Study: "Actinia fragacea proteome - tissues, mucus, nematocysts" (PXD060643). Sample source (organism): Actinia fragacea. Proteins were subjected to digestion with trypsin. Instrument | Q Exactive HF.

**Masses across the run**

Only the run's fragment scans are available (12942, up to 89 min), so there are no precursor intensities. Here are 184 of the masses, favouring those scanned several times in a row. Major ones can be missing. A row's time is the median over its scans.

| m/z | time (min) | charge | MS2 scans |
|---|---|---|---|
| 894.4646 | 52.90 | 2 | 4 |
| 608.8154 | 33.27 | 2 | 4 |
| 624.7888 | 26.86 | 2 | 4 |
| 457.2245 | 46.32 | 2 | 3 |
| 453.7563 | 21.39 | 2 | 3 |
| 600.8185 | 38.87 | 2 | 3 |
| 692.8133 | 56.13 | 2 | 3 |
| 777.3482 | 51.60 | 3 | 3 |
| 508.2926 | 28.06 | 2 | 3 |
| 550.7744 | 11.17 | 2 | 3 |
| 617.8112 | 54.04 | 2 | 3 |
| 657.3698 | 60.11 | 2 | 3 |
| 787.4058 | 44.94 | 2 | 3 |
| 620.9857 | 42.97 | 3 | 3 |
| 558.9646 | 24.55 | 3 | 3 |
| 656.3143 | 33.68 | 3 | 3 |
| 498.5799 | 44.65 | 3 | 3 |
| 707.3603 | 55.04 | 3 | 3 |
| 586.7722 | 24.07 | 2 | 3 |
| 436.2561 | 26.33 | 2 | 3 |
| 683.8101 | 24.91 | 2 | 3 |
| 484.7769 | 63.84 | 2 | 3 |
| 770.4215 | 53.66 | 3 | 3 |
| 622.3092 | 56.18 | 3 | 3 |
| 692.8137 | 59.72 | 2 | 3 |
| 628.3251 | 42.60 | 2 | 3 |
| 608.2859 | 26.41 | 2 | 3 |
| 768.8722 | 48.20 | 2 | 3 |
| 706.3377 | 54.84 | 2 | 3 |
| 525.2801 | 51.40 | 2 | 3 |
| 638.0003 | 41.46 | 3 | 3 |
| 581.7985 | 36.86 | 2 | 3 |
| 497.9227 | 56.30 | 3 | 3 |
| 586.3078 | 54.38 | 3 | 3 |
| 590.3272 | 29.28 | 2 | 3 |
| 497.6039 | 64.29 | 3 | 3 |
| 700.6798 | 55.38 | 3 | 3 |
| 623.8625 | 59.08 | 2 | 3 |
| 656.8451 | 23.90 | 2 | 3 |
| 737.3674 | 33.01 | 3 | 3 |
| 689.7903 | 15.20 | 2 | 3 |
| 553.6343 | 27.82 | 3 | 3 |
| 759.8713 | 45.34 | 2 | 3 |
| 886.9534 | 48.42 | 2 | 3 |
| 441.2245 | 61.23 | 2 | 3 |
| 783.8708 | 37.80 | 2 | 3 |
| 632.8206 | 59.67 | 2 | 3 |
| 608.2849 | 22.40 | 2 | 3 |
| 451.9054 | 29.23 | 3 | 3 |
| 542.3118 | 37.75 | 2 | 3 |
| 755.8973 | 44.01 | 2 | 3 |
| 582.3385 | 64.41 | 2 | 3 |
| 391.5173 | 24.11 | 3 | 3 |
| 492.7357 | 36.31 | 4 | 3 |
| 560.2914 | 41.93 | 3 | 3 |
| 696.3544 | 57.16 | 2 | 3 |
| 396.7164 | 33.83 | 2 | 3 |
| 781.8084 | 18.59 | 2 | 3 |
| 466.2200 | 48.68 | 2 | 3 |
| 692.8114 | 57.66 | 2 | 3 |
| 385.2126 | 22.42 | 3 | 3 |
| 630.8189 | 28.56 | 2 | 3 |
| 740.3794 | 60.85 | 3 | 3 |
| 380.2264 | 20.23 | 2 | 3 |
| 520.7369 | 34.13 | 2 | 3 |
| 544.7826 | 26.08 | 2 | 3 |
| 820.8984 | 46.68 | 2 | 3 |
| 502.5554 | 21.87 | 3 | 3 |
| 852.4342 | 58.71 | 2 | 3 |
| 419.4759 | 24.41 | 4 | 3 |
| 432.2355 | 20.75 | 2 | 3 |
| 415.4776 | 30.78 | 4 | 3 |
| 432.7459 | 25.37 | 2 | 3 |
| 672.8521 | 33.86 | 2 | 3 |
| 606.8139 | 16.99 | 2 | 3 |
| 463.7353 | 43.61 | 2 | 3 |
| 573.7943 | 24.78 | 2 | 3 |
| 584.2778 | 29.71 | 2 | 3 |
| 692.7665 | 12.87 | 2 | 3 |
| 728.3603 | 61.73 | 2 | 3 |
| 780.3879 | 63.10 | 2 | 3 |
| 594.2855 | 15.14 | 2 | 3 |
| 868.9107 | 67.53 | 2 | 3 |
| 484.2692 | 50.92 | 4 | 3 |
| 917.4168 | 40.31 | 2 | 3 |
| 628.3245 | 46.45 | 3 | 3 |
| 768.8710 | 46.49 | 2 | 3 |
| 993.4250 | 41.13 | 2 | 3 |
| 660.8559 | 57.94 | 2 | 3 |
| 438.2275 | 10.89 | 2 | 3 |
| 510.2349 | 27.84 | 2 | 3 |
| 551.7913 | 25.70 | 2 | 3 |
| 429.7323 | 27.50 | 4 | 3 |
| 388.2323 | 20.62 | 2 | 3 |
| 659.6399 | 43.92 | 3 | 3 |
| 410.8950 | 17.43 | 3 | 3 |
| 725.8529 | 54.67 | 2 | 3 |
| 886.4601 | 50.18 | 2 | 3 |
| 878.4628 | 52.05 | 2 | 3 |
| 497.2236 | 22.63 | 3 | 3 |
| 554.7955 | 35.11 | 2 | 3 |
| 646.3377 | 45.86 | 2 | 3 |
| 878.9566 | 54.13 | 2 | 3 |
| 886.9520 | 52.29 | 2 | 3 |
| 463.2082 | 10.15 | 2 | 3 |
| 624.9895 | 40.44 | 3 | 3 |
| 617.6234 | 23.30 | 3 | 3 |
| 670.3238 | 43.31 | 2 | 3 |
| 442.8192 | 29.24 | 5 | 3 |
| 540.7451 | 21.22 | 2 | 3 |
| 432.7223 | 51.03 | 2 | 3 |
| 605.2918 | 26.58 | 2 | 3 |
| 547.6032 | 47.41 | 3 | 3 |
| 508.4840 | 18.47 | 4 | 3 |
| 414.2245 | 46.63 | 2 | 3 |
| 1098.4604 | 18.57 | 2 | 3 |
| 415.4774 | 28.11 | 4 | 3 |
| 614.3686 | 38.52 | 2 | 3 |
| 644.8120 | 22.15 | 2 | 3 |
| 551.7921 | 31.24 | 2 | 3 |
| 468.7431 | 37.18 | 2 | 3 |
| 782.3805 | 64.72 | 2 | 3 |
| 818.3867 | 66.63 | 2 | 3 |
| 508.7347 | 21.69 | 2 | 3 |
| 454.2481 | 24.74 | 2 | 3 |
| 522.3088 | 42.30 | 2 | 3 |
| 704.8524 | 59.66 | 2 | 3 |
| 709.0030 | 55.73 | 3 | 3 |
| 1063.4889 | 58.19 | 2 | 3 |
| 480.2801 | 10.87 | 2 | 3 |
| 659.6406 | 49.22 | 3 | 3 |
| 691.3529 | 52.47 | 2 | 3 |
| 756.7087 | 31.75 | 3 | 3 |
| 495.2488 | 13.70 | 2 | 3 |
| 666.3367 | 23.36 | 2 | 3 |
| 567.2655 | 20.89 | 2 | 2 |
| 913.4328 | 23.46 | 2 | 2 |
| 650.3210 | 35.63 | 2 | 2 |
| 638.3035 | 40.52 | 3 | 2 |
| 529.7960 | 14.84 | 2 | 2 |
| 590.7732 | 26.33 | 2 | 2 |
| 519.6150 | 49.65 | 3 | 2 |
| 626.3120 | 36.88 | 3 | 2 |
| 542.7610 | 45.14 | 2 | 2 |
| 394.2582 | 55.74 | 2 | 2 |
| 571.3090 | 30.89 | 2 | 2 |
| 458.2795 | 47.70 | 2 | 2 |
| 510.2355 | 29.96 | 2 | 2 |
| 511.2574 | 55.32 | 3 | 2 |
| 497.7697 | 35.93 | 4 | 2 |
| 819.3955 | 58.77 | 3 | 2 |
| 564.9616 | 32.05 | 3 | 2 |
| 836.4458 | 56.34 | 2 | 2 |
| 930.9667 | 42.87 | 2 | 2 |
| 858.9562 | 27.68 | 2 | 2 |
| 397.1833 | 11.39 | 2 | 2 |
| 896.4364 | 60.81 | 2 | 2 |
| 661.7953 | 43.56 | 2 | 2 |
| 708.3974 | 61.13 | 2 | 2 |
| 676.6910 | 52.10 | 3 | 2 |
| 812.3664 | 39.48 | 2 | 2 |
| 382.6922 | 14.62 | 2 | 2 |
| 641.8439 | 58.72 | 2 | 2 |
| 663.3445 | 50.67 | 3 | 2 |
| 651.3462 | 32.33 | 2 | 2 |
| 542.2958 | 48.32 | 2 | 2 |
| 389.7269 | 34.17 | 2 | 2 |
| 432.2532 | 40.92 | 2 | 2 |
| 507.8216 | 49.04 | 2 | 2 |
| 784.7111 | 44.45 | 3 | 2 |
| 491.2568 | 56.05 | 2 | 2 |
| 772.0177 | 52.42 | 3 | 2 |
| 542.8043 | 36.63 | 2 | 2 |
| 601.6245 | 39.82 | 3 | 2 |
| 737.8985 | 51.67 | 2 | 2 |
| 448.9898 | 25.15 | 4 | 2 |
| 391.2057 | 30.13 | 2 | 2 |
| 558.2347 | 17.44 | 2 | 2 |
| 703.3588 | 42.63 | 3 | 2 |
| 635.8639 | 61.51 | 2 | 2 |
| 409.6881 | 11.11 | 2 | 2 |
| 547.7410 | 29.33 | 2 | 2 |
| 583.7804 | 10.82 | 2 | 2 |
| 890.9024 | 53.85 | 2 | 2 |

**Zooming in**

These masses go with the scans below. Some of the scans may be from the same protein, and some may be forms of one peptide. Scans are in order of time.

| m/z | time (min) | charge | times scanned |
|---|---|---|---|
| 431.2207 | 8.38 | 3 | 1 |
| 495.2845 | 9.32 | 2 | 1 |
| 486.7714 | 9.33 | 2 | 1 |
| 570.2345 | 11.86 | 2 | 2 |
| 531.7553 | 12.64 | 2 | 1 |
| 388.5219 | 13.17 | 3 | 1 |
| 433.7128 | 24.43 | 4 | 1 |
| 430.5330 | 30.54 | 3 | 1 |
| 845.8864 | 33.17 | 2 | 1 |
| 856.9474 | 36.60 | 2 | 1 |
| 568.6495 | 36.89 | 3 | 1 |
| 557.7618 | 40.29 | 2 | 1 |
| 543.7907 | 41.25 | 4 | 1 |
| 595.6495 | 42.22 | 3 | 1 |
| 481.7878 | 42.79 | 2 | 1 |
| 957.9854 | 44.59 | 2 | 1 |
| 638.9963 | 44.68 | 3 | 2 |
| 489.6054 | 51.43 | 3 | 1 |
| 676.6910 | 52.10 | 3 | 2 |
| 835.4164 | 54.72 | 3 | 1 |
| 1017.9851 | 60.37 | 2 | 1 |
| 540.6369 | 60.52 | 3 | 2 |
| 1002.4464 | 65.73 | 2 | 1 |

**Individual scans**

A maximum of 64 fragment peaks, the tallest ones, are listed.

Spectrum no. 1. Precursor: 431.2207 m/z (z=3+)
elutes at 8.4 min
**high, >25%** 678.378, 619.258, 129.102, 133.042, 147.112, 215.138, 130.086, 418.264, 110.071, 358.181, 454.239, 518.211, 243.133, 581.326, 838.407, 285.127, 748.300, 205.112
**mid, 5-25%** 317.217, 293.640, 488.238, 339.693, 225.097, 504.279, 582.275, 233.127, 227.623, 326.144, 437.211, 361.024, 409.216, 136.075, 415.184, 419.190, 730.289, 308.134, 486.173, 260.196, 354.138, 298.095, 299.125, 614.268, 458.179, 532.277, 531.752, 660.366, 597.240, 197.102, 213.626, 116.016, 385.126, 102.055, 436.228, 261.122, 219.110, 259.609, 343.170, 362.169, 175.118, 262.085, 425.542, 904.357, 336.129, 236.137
Labelled peaks:
147.112,y1
260.196,y2
317.217,y3
418.264,y4
581.326,y5
678.378,y6
339.693,y6^2
838.407,y7
488.238,y8^2
531.752,y9^2
582.275,y10^2
454.239,b4
227.623,b4^2
614.268,b5
129.102,y1-H2O
130.086,y1-NH3
660.366,y6-H2O
436.228,b4-H2O
437.211,b4-NH3
219.110,b4-NH3^2
597.240,b5-NH3
299.125,b5-NH3^2
425.542,precursor-NH3^3
197.102,SH-CO internal
225.097,SH internal
233.127,PY-CO internal
261.122,PY internal
298.095,HC[Carbamidomethyl] internal
308.134,TSH-H2O internal
326.144,TSH internal
362.169,PYT internal
385.126,SHC[Carbamidomethyl] internal
419.190,PYTG internal
486.173,TSHC[Carbamidomethyl] internal
532.277,PYTGL internal
110.071,Imm-H
133.042,Imm-C(cam)
136.075,Imm-Y
Leading candidate: KTSHC[Carbamidomethyl]PYTGLK
Estimated confidence: 0.99

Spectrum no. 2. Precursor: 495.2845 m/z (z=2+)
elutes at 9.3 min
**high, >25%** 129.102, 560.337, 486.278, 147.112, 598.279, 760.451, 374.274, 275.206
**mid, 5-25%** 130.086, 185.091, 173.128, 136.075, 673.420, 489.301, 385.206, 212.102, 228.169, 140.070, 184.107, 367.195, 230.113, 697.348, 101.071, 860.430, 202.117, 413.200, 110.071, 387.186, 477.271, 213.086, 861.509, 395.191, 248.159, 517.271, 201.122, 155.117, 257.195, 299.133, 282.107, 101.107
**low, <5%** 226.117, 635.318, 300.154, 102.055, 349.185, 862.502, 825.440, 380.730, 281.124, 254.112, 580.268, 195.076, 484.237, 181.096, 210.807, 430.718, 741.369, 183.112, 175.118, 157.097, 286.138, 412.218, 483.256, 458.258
Labelled peaks:
147.112,y1
275.206,y2
374.274,y3
489.301,y4
560.337,y5
673.420,y6
760.451,y7
380.730,y7^2
230.113,b2
129.102,y1-H2O
130.086,y1-NH3
257.195,y2-H2O
212.102,b2-H2O
213.086,b2-NH3
299.133,b3-H2O
412.218,b4-H2O
413.200,b4-NH3
483.256,b5-H2O
484.237,b5-NH3
598.279,b6-H2O
697.348,b7-H2O
825.440,b8-H2O
101.071,a1
202.117,a2
486.278,precursor-H2O^2
173.128,SI-CO internal
183.112,SI-H2O internal
201.122,SI internal
228.169,VK internal
286.138,ADV internal
300.154,IAD internal
387.186,SIAD internal
101.107,Imm-K
Leading candidate: QTSIADVKK
Estimated confidence: 0.99

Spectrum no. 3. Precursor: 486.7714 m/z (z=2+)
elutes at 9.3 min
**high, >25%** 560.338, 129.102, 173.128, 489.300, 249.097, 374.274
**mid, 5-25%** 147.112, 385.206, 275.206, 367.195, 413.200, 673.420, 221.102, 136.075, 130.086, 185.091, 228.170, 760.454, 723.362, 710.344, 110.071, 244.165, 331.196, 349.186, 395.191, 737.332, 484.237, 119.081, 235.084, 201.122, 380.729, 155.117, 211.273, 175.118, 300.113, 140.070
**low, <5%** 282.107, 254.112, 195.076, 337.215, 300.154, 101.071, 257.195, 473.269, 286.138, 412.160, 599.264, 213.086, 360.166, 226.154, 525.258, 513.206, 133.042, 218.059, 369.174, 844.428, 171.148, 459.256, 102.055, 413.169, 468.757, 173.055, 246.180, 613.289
Against scan 2, the neutral mass is about 17.03 Da lighter. Recurring here: that scan's y1, y2, y3, y4, y5, y6, y7 and y7^2. Shifted by that mass: scan 2's b2 to 213.086.
Labelled peaks:
147.112,y1
275.206,y2
374.274,y3
489.300,y4
560.338,y5
673.420,y6
337.215,y6^2
760.454,y7
380.729,y7^2
213.086,b2
413.200,b4
484.237,b5
599.264,b6
129.102,y1-H2O
130.086,y1-NH3
257.195,y2-H2O
195.076,b2-H2O
282.107,b3-H2O
395.191,b4-H2O
185.091,a2
385.206,a4
173.128,SI-CO internal
201.122,SI internal
228.170,VK internal
286.138,ADV internal
300.154,IAD internal
101.071,Imm-Q
Leading candidate: [Gln->pyro-Glu]-QTSIADVKK
Estimated confidence: 0.99

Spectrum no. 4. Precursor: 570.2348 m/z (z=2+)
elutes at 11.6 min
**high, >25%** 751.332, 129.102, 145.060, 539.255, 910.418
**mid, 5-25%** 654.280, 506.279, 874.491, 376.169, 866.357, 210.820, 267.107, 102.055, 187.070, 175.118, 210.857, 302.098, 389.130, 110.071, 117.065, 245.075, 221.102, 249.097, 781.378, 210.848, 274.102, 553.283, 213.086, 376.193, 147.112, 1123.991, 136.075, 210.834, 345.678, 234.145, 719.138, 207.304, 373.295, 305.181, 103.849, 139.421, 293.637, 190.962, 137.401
Labelled peaks:
175.118,y1
376.193,y3
539.255,y4
654.280,y5
751.332,y6
376.169,y6^2
866.357,y7
145.060,b2
274.102,b3
389.130,b4
117.065,a2
187.070,GE internal
213.086,DP internal
245.075,ED internal
302.098,GED internal
102.055,Imm-E
136.075,Imm-Y
Leading candidate: SGEDPDYSNR
Estimated confidence: 0.99

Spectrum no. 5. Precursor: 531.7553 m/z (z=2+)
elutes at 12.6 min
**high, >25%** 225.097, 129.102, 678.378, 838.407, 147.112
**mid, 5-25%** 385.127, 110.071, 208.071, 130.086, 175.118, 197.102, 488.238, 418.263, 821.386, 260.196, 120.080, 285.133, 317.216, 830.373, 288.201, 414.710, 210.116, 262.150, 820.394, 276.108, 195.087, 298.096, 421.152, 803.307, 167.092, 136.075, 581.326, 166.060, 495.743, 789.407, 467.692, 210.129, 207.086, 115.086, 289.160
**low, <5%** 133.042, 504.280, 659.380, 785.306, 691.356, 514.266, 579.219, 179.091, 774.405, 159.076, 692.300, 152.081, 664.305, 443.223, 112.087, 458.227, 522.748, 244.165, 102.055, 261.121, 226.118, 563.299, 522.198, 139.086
Relative to scan 1, the neutral mass is about 229.14 Da lighter. Shared peaks include scan 1's y1, y2, y3, y4, y5, y6, y7 and y8^2. Shifted by that mass: scan 1's b4 to 225.097 (b2 here), b5 to 385.127 (b3 here).
Labelled peaks:
147.112,y1
260.196,y2
317.216,y3
418.263,y4
581.326,y5
678.378,y6
838.407,y7
488.238,y8^2
225.097,b2
385.127,b3
803.307,b7
129.102,y1-H2O
130.086,y1-NH3
820.394,y7-H2O
821.386,y7-NH3
207.086,b2-H2O
785.306,b7-H2O
197.102,a2
522.748,precursor-H2O^2
159.076,TG internal
261.121,PY internal
298.096,HC[Carbamidomethyl] internal
421.152,C[Carbamidomethyl]PY internal
522.198,C[Carbamidomethyl]PYT internal
110.071,Imm-H
133.042,Imm-C(cam)
136.075,Imm-Y
Leading candidate: SHC[Carbamidomethyl]PYTGLK
Estimated confidence: 0.99

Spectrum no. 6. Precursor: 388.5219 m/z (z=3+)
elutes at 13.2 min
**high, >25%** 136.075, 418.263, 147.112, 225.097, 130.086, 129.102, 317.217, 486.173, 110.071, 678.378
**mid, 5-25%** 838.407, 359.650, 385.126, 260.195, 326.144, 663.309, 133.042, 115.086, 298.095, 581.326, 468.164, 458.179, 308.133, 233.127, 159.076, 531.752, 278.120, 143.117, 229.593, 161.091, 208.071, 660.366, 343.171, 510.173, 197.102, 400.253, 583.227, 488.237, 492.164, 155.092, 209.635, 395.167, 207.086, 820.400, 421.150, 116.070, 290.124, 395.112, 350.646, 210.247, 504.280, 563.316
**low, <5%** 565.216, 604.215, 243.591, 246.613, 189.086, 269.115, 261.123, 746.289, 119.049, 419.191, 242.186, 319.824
Compared with scan 5, the neutral mass is about 101.05 Da heavier. Recurring here: that scan's y1, y2, y3, y4, y5, y6, y7 and y8^2. Shifted by that mass: scan 5's b2 to 326.144 (b3 here), b3 to 486.173 (b4 here).
Labelled peaks:
147.112,y1
260.195,y2
317.217,y3
418.263,y4
209.635,y4^2
581.326,y5
678.378,y6
838.407,y7
488.237,y8^2
531.752,y9^2
189.086,b2
326.144,b3
486.173,b4
243.591,b4^2
583.227,b5
746.289,b6
129.102,y1-H2O
130.086,y1-NH3
242.186,y2-H2O
400.253,y4-H2O
563.316,y5-H2O
660.366,y6-H2O
820.400,y7-H2O
308.133,b3-H2O
468.164,b4-H2O
565.216,b5-H2O
161.091,a2
458.179,a4
159.076,TG internal
197.102,SH-CO internal
207.086,SH-H2O internal
225.097,SH internal
233.127,PY-CO internal
261.123,PY internal
298.095,HC[Carbamidomethyl] internal
385.126,SHC[Carbamidomethyl] internal
419.191,PYTG internal
421.150,C[Carbamidomethyl]PY internal
110.071,Imm-H
133.042,Imm-C(cam)
136.075,Imm-Y
Leading candidate: TSHC[Carbamidomethyl]PYTGLK
Estimated confidence: 0.99

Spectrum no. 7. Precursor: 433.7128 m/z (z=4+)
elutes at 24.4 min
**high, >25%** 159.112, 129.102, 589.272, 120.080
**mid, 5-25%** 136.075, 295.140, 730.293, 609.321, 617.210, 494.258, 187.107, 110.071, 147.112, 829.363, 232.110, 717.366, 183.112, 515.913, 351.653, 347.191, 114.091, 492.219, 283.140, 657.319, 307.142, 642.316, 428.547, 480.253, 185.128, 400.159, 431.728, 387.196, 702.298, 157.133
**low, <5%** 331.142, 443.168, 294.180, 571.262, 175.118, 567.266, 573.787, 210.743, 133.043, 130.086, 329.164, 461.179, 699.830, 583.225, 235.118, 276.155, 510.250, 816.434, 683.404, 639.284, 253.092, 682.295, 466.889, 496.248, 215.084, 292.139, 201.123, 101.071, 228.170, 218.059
Labelled peaks:
147.112,y1
307.142,y2
492.219,y4
589.272,y5
295.140,y5^2
717.366,y6
816.434,y7
573.787,y10^2
642.316,y11^2
428.547,y11^3
699.830,y12^2
466.889,y12^3
515.913,y13^3
187.107,b2
129.102,y1-H2O
130.086,y1-NH3
159.112,a2
218.059,GC[Carbamidomethyl] internal
228.170,VK internal
253.092,DH internal
283.140,PGQ internal
331.142,GC[Carbamidomethyl]I internal
400.159,FDH internal
443.168,PGQC[Carbamidomethyl] internal
101.071,Imm-Q
110.071,Imm-H
120.080,Imm-F
133.043,Imm-C(cam)
Leading candidate: SVFDHGC[Carbamidomethyl]IVKPGQC[Carbamidomethyl]K
Estimated confidence: 0.99

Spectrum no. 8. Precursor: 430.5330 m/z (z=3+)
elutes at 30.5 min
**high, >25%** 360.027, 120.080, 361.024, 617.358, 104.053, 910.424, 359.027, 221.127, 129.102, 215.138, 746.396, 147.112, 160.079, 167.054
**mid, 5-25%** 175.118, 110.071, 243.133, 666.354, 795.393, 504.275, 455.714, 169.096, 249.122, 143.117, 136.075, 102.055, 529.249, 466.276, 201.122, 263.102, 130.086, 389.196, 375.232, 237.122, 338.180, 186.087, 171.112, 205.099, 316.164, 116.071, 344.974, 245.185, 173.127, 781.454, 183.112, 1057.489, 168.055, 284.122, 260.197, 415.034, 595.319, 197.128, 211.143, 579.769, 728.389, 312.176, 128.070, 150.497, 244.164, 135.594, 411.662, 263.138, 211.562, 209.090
Labelled peaks:
175.118,y1
338.180,y2
466.276,y3
595.319,y4
666.354,y5
795.393,y6
910.424,y7
455.714,y7^2
1057.489,y8
529.249,y8^2
579.769,y9^2
389.196,y6-H2O^2
205.099,a2
102.055,Imm-E
104.053,Imm-M
120.080,Imm-F
136.075,Imm-Y
Leading candidate: MTFDEAEKYR
Estimated confidence: 0.99

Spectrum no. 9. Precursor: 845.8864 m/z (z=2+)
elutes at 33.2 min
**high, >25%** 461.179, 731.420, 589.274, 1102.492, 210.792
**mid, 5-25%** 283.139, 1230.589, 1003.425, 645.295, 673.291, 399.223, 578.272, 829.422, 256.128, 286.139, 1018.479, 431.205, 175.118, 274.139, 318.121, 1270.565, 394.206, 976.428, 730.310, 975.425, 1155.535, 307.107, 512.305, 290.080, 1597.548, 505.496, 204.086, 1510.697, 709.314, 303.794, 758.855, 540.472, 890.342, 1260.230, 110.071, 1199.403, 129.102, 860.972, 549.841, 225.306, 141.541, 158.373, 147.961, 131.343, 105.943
Labelled peaks:
307.107,y2
461.179,y4
589.274,y5
1018.479,y9
1155.535,y10
578.272,y10^2
1270.565,y11
709.314,y12^2
758.855,y13^2
274.139,b3
673.291,b6
730.310,b7
890.342,b8
1003.425,b9
1102.492,b10
1230.589,b11
290.080,y2-NH3
256.128,b3-H2O
645.295,a6
975.425,a9
283.139,PGQ internal
110.071,Imm-H
976.428,a9 isotope
Leading candidate: SSVFDHGC[Carbamidomethyl]IVKPGQC[Carbamidomethyl]
Estimated confidence: 0.99

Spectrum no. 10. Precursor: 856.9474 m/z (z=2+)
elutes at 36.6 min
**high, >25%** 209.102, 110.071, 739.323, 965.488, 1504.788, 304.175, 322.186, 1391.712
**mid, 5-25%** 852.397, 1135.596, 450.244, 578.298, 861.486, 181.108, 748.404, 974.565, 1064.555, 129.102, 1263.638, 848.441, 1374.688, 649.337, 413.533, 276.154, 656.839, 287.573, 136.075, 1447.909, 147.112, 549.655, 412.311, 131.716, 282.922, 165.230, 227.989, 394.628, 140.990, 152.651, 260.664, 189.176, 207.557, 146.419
Labelled peaks:
147.112,y1
276.154,y2
739.323,y6
852.397,y7
965.488,y8
1064.555,y9
1135.596,y10
1263.638,y11
1391.712,y12
1504.788,y13
209.102,b2
322.186,b3
450.244,b4
578.298,b5
649.337,b6
748.404,b7
861.486,b8
974.565,b9
129.102,y1-H2O
1374.688,y12-NH3
304.175,b3-H2O
181.108,a2
848.441,precursor-NH3^2
110.071,Imm-H
136.075,Imm-Y
Leading candidate: HAIQQAVLLGYNEEK
Estimated confidence: 0.90

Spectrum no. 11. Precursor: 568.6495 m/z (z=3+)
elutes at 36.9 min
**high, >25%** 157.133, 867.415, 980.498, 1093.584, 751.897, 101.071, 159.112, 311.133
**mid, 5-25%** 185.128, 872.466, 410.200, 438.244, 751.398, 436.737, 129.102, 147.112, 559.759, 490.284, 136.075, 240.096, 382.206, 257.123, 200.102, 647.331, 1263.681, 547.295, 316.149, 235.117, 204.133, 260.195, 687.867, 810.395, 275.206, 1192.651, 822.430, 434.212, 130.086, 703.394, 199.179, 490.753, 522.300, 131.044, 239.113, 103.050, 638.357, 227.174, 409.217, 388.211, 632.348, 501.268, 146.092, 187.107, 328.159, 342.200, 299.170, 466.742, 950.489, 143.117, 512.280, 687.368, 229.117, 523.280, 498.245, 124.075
Labelled peaks:
147.112,y1
275.206,y2
647.331,y5
810.395,y6
867.415,y7
434.212,y7^2
980.498,y8
490.753,y8^2
1093.584,y9
547.295,y9^2
1192.651,y10
1263.681,y11
632.348,y11^2
185.128,b2
512.280,b5
129.102,y1-H2O
130.086,y1-NH3
687.368,y12-H2O^2
687.867,y12-NH3^2
751.398,y13-H2O^2
751.897,y13-NH3^2
157.133,a2
199.179,LL-CO internal
200.102,QA internal
227.174,LL internal
257.123,QQ internal
299.170,QAV internal
328.159,QQA internal
101.071,Imm-Q
136.075,Imm-Y
Leading candidate: AIQQAVLLGYNEEKK
Estimated confidence: 0.99

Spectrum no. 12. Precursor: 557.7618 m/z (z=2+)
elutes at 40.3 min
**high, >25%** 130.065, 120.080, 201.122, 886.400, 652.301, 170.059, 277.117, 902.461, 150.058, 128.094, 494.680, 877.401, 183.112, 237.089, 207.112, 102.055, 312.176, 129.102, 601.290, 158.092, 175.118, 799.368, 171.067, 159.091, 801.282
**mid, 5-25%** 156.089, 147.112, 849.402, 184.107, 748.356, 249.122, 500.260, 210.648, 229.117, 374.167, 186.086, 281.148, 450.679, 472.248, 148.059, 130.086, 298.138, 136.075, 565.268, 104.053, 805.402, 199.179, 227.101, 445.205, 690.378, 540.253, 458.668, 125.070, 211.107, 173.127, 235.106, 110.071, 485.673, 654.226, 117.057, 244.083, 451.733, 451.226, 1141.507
Labelled peaks:
175.118,y1
451.226,y3
565.268,y4
652.301,y5
799.368,y6
886.400,y7
229.117,b2
158.092,y1-NH3
211.107,b2-H2O
298.138,b3-H2O
445.205,b4-H2O
102.055,a1
201.122,a2
120.080,Imm-F
Leading candidate: EVSFSNFER
Estimated confidence: 0.99

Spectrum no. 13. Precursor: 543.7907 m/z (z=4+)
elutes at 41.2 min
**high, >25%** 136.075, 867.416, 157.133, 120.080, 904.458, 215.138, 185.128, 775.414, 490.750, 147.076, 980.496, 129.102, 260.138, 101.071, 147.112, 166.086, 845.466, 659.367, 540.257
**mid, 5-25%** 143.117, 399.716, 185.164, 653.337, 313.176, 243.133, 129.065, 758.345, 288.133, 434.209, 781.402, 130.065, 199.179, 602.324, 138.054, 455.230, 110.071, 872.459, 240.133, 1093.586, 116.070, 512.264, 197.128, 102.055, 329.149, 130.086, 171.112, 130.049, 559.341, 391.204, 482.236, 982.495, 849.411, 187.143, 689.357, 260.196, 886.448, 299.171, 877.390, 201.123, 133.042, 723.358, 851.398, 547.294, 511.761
Compared with scan 11, this peptide measures about 468.21 Da heavier. Shared peaks include scan 11's y1, y7, y7^2, y9 and y9^2. Shifted by that mass: scan 11's b2 to 653.337 (b6 here), b5 to 980.496 (b9 here).
Labelled peaks:
147.112,y1
867.416,y7
434.209,y7^2
1093.586,y9
547.294,y9^2
540.257,b5
653.337,b6
781.402,b7
391.204,b7^2
455.230,b8^2
980.496,b9
490.750,b9^2
129.102,y1-H2O
130.086,y1-NH3
849.411,y7-H2O
197.128,b2-CH4SO
482.236,b9-NH3^2
512.264,a5
299.171,QAV internal
101.071,Imm-Q
102.055,Imm-E
110.071,Imm-H
136.075,Imm-Y
Leading candidate: IM[Oxidation]AHAIQQAVLLGYNEEKK
Estimated confidence: 0.90

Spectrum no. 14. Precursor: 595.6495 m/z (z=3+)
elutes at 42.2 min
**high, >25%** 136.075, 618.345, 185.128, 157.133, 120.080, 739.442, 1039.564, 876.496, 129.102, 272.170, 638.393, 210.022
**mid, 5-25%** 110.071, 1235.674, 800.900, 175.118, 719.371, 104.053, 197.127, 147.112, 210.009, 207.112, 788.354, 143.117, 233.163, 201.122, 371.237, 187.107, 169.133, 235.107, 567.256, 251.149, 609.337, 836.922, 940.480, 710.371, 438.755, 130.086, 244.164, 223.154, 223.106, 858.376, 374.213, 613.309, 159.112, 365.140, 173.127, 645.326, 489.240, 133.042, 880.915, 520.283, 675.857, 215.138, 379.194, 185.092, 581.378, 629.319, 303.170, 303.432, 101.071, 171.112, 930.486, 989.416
Labelled peaks:
175.118,y1
371.237,y3
581.378,y5
638.393,y6
739.442,y7
876.496,y8
438.755,y8^2
1039.564,y9
520.283,y9^2
1235.674,y11
618.345,y11^2
675.857,y12^2
719.371,y13^2
800.900,y14^2
185.128,b2
609.337,y11-H2O^2
710.371,y13-H2O^2
157.133,a2
169.133,PV-CO internal
197.127,PV internal
207.112,AY-CO internal
235.107,AY internal
110.071,Imm-H
136.075,Imm-Y
Leading candidate: IAYSDPVYHTGPLPVR
Estimated confidence: 0.99

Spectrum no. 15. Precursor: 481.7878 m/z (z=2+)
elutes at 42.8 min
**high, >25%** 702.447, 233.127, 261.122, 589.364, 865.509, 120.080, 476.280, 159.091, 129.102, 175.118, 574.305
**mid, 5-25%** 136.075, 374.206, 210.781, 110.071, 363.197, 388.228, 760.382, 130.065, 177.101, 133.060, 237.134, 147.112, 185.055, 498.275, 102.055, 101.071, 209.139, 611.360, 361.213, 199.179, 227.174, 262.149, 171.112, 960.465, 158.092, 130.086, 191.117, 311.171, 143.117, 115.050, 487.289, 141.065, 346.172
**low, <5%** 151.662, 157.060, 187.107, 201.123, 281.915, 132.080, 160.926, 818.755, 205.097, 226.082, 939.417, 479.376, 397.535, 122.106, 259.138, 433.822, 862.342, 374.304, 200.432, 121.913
Labelled peaks:
147.112,y1
476.280,y4
589.364,y5
702.447,y6
261.122,b2
374.206,b3
487.289,b4
129.102,y1-H2O
130.086,y1-NH3
233.127,a2
Leading candidate: M[Oxidation]LLLKNSK
Estimated confidence: 0.40

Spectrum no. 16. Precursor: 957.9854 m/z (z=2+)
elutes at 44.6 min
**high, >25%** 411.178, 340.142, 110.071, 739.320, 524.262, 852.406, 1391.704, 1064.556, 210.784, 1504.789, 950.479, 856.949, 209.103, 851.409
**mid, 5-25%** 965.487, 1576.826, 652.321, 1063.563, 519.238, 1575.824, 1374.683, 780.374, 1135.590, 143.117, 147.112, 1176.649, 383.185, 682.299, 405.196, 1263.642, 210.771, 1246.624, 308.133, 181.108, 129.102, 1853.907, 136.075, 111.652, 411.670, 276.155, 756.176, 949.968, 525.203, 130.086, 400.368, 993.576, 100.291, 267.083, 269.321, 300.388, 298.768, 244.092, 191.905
Against scan 10, the neutral mass is about 202.08 Da heavier. Shared peaks include scan 10's y6, y7, y8, y9, y10, y11, y12 and y13. Shifted by that mass: that scan's b2 to 411.178 (b4 here), b3 to 524.262 (b5 here), b4 to 652.321 (b6 here), b5 to 780.374 (b7 here), b6 to 851.409 (b8 here).
Labelled peaks:
147.112,y1
276.155,y2
405.196,y3
519.238,y4
682.299,y5
739.320,y6
852.406,y7
965.487,y8
1064.556,y9
1135.590,y10
1263.642,y11
1391.704,y12
1504.789,y13
1575.824,y14
856.949,y15^2
340.142,b3
411.178,b4
524.262,b5
652.321,b6
780.374,b7
851.409,b8
950.479,b9
1063.563,b10
1176.649,b11
129.102,y1-H2O
130.086,y1-NH3
1246.624,y11-NH3
1374.683,y12-NH3
383.185,a4
181.108,AH-CO internal
209.103,AH internal
244.092,NE internal
110.071,Imm-H
136.075,Imm-Y
1576.826,y14 isotope
Leading candidate: MAHAIQQAVLLGYNEEK
Estimated confidence: 0.90

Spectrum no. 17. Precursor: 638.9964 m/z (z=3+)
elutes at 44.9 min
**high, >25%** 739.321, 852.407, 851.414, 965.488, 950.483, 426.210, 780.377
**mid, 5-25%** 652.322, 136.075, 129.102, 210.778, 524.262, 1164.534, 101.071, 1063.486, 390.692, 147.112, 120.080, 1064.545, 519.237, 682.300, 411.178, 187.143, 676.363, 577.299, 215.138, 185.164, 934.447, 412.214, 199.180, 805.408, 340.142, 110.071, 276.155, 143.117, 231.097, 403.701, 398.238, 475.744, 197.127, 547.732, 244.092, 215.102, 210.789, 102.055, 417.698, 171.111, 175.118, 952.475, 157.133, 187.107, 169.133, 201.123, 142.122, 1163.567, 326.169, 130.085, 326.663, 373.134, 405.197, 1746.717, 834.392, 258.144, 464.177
Same neutral mass as scan 16, at another charge and at about the same time. The peaks in common include scan 16's y1, y2, y3, y4, y5, y6, y7 and y8.
Labelled peaks:
147.112,y1
276.155,y2
405.197,y3
519.237,y4
682.300,y5
739.321,y6
852.407,y7
965.488,y8
340.142,b3
411.178,b4
524.262,b5
652.322,b6
326.663,b6^2
780.377,b7
390.692,b7^2
851.414,b8
426.210,b8^2
950.483,b9
475.744,b9^2
129.102,y1-H2O
130.085,y1-NH3
258.144,y2-H2O
834.392,b8-NH3
417.698,b8-NH3^2
143.117,AV-CO internal
171.111,AV internal
244.092,NE internal
373.134,NEE internal
464.177,GYNE internal
101.071,Imm-Q
102.055,Imm-E
110.071,Imm-H
136.075,Imm-Y
Leading candidate: MAHAIQQAVLLGYNEEK
Estimated confidence: 0.99

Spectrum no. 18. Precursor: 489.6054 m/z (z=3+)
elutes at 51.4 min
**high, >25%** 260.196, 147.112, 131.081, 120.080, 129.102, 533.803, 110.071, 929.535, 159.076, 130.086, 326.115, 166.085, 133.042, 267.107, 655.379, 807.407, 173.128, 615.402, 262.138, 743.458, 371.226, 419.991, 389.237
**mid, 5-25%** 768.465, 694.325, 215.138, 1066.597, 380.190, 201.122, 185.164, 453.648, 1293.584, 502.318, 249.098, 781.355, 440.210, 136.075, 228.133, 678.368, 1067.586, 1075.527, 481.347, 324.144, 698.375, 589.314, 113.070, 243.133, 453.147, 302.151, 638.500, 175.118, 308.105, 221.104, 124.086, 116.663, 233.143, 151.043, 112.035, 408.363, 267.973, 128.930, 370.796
Labelled peaks:
147.112,y1
260.196,y2
389.237,y3
502.318,y4
615.402,y5
743.458,y6
929.535,y7
1066.597,y8
533.803,y8^2
698.375,y11^2
159.076,b2
129.102,y1-H2O
130.086,y1-NH3
371.226,y3-H2O
589.314,y9-H2O^2
131.081,a2
173.128,SI-CO internal
201.122,SI internal
215.138,IE-CO internal
243.133,IE internal
249.098,EH-H2O internal
267.107,EH internal
324.144,HW internal
380.190,IEH internal
110.071,Imm-H
Leading candidate: ASIEHWQLIELK
Estimated confidence: 0.99

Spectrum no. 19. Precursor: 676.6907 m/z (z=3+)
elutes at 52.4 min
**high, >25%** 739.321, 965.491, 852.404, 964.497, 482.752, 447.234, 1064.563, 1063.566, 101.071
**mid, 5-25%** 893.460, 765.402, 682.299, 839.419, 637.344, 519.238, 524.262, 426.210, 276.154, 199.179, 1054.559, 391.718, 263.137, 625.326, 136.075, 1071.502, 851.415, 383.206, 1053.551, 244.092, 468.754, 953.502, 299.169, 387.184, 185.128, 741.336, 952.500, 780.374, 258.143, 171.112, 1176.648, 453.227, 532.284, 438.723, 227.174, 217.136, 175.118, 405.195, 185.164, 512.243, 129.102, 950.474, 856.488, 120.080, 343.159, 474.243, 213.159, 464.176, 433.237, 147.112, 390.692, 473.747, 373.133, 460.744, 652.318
Compared with scan 17, this peptide measures about 113.08 Da heavier. Shared peaks include that scan's y1, y2, y3, y4, y5, y6, y7 and y8. Moved by the same mass, divided by the ion's charge: that scan's b3 to 453.227 (b4 here), b4 to 524.262 (b5 here), b5 to 637.344 (b6 here), b6 to 765.402 (b7 here), b6^2 to 383.206 (b7^2 here).
Labelled peaks:
147.112,y1
276.154,y2
405.195,y3
519.238,y4
682.299,y5
739.321,y6
852.404,y7
965.491,y8
1064.563,y9
453.227,b4
524.262,b5
637.344,b6
765.402,b7
383.206,b7^2
893.460,b8
447.234,b8^2
964.497,b9
482.752,b9^2
1063.566,b10
532.284,b10^2
1176.648,b11
129.102,y1-H2O
258.143,y2-H2O
387.184,y3-H2O
438.723,b8-NH3^2
473.747,b9-H2O^2
474.243,b9-NH3^2
217.136,a2
171.112,AV internal
185.128,AI internal
185.164,VL-CO internal
199.179,LL-CO internal
213.159,VL internal
227.174,LL internal
244.092,NE internal
299.169,QAV internal
373.133,NEE internal
464.176,GYNE internal
101.071,Imm-Q
136.075,Imm-Y
Leading candidate: IMAHAIQQAVLLGYNEEK
Estimated confidence: 0.99

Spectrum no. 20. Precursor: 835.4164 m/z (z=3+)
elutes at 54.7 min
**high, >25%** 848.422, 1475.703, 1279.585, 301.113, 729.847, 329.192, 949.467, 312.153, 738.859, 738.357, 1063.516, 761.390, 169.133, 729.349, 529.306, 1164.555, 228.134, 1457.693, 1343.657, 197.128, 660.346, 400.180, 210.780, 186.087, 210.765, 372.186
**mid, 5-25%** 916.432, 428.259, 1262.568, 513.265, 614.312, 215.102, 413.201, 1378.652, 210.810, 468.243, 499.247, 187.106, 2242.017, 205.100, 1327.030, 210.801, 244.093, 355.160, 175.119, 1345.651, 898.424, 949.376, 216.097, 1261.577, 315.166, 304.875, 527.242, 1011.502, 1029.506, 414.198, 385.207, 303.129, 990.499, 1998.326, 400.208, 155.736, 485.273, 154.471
Labelled peaks:
175.119,y1
329.192,y3
428.259,y4
529.306,y5
660.346,y6
761.390,y7
848.422,y8
949.467,y9
1063.516,y10
1164.555,y11
1279.585,y12
1378.652,y13
1475.703,y14
738.357,y14^2
186.087,b2
301.113,b3
400.180,b4
513.265,b5
614.312,b6
916.432,b10
1029.506,b11
1261.577,y12-H2O
1262.568,y12-NH3
1457.693,y14-H2O
729.349,y14-H2O^2
729.847,y14-NH3^2
898.424,b10-H2O
1011.502,b11-H2O
372.186,a4
485.273,a5
169.133,PV-CO internal
187.106,DV-CO internal
197.128,PV internal
215.102,DV internal
216.097,TN internal
228.134,GGI internal
244.093,QD internal
303.129,NTS internal
312.153,PVD internal
315.166,SGGI internal
413.201,PVDT internal
527.242,PVDTN internal
738.859,y14^2 isotope
Leading candidate: GQDVLTTSGGIPVDTNTSTMTVGPR
Estimated confidence: 0.99

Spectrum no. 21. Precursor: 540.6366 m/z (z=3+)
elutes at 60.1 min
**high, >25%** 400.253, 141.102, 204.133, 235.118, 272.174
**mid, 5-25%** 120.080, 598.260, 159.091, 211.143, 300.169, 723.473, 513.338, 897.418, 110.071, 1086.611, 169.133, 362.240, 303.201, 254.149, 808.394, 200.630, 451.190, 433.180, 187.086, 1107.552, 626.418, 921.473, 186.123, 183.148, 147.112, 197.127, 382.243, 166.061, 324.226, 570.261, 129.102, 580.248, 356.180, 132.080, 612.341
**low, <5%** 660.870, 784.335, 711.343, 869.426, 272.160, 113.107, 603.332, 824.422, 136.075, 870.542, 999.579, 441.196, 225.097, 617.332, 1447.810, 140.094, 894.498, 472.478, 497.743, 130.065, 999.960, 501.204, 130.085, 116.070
Labelled peaks:
147.112,y1
204.133,y2
303.201,y3
400.253,y4
200.630,y4^2
513.338,y5
626.418,y6
723.473,y7
362.240,y7^2
870.542,y8
999.579,y9
1086.611,y10
612.341,y11^2
660.870,y12^2
300.169,b2
897.418,b7
497.743,b8^2
1107.552,b9
129.102,y1-H2O
130.085,y1-NH3
186.123,y2-H2O
382.243,y4-H2O
603.332,y11-H2O^2
272.174,a2
869.426,a7
169.133,PV-CO internal
183.148,PL-CO internal
197.127,PV internal
211.143,PL internal
225.097,HS internal
235.118,PH internal
254.149,PVG internal
324.226,PLI internal
451.190,PHSE internal
501.204,HSEF internal
598.260,PHSEF internal
110.071,Imm-H
120.080,Imm-F
159.091,Imm-W
Leading candidate: IWPHSEFPLIPVGK
Estimated confidence: 0.99

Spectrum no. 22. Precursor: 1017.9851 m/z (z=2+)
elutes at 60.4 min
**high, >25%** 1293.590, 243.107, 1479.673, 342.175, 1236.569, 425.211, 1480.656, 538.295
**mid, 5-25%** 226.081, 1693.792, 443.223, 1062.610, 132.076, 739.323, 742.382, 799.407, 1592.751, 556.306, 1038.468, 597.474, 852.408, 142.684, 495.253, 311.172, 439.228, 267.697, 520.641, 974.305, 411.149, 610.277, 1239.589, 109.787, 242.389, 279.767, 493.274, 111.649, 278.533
Labelled peaks:
495.253,y4
610.277,y5
739.323,y6
852.408,y7
1038.468,y9
1236.569,y11
1293.590,y12
1479.673,y13
1592.751,y14
1693.792,y15
243.107,b2
342.175,b3
443.223,b4
556.306,b5
742.382,b6
799.407,b7
226.081,b2-NH3
425.211,b4-H2O
538.295,b5-H2O
Leading candidate: NQVTLWGPTGEIEDYANK
Estimated confidence: 0.90

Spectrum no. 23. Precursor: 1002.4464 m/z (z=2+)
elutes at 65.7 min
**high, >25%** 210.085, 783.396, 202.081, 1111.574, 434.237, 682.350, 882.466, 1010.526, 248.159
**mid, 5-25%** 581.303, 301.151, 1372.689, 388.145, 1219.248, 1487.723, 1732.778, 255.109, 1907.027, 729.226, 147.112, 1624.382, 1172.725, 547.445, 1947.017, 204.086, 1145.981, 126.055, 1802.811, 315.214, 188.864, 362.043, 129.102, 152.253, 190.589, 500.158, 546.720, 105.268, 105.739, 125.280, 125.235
Labelled peaks:
147.112,y1
248.159,y2
434.237,y3
581.303,y4
682.350,y5
783.396,y6
882.466,y7
1010.526,y8
1111.574,y9
1372.689,y11
1487.723,y12
1802.811,y15
202.081,b2
388.145,b4
129.102,y1-H2O
255.109,b3-H2O
500.158,b5-NH3
729.226,b7-NH3
Leading candidate: NSADEDNFTQVTTFWTK
Estimated confidence: 0.90

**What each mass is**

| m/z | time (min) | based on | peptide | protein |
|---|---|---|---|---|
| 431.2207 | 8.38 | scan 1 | KTSHC[Carbamidomethyl]PYTGLK | Uncharacterized protein LOC116290938 (A0A6P8HMQ5) |
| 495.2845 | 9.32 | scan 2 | QTSIADVKK | Uncharacterized protein LOC116290938 (A0A6P8HMQ5) |
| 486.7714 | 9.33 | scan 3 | [Gln->pyro-Glu]-QTSIADVKK | Uncharacterized protein LOC116290938 (A0A6P8HMQ5) |
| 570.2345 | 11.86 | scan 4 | SGEDPDYSNR | Catalase (A0A6P8IFP3) |
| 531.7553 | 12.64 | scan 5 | SHC[Carbamidomethyl]PYTGLK | Uncharacterized protein LOC116290938 (A0A6P8HMQ5) |
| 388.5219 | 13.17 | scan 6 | TSHC[Carbamidomethyl]PYTGLK | Uncharacterized protein LOC116290938 (A0A6P8HMQ5) |
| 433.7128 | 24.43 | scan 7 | SVFDHGC[Carbamidomethyl]IVKPGQC[Carbamidomethyl]K | Uncharacterized protein LOC116290938 (A0A6P8HMQ5) |
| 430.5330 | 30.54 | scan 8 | MTFDEAEKYR | Catalase (A0A6P8IFP3) |
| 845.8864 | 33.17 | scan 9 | SSVFDHGC[Carbamidomethyl]IVKPGQC[Carbamidomethyl] | Uncharacterized protein LOC116290938 (A0A6P8HMQ5) |
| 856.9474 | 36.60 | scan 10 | HAIQQAVLLGYNEEK | Uncharacterized protein LOC116290938 (A0A6P8HMQ5) |
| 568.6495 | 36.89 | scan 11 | AIQQAVLLGYNEEKK | Uncharacterized protein LOC116290938 (A0A6P8HMQ5) |
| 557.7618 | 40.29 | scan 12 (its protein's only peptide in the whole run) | EVSFSNFER | Uncharacterized protein LOC116301275 (A0A6P8IHZ5) (rests on one peptide) |
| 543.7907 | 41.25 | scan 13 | IM[Oxidation]AHAIQQAVLLGYNEEKK | Uncharacterized protein LOC116290938 (A0A6P8HMQ5) |
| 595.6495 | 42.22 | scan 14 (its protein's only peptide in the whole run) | IAYSDPVYHTGPLPVR | Sialate O-acetylesterase-like (A0A6P8H1W5) (rests on one peptide) |
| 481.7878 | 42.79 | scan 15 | M[Oxidation]LLLKNSK (only a guess) | Alpha-N-acetylglucosaminidase (A0A6P8IWN3), if the peptide is right |
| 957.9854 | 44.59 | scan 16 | MAHAIQQAVLLGYNEEK | Uncharacterized protein LOC116290938 (A0A6P8HMQ5) |
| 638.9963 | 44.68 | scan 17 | MAHAIQQAVLLGYNEEK | Uncharacterized protein LOC116290938 (A0A6P8HMQ5) |
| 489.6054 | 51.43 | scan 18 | ASIEHWQLIELK | Golgi apparatus protein 1-like isoform X1 (A0A6P8HIS0) |
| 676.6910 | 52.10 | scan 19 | IMAHAIQQAVLLGYNEEK | Uncharacterized protein LOC116290938 (A0A6P8HMQ5) |
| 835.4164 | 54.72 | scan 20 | GQDVLTTSGGIPVDTNTSTMTVGPR | Catalase (A0A6P8IFP3) |
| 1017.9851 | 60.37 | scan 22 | NQVTLWGPTGEIEDYANK | Alpha-N-acetylglucosaminidase (A0A6P8IWN3) |
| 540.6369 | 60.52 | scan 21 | IWPHSEFPLIPVGK | Catalase (A0A6P8IFP3) |
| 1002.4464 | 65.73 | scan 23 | NSADEDNFTQVTTFWTK | Catalase (A0A6P8IFP3) |

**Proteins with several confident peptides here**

- Scans 1, 2, 3, 5, 6, 7, 9, 10, 11, 13, 16, 17 and 19: 11 peptides of Uncharacterized protein LOC116290938 (LOC116290938, A0A6P8HMQ5, Actinia tenebrosa). These scans cover residues 4-12, 18-28, 34-49 and 71-89 of its 676 residues.
- Scans 4, 8, 20, 21 and 23: 5 peptides of Catalase (LOC116300772, A0A6P8IFP3, Actinia tenebrosa). These scans cover residues 20-44, 251-260, 281-290, 299-312 and 429-445 of its 509 residues.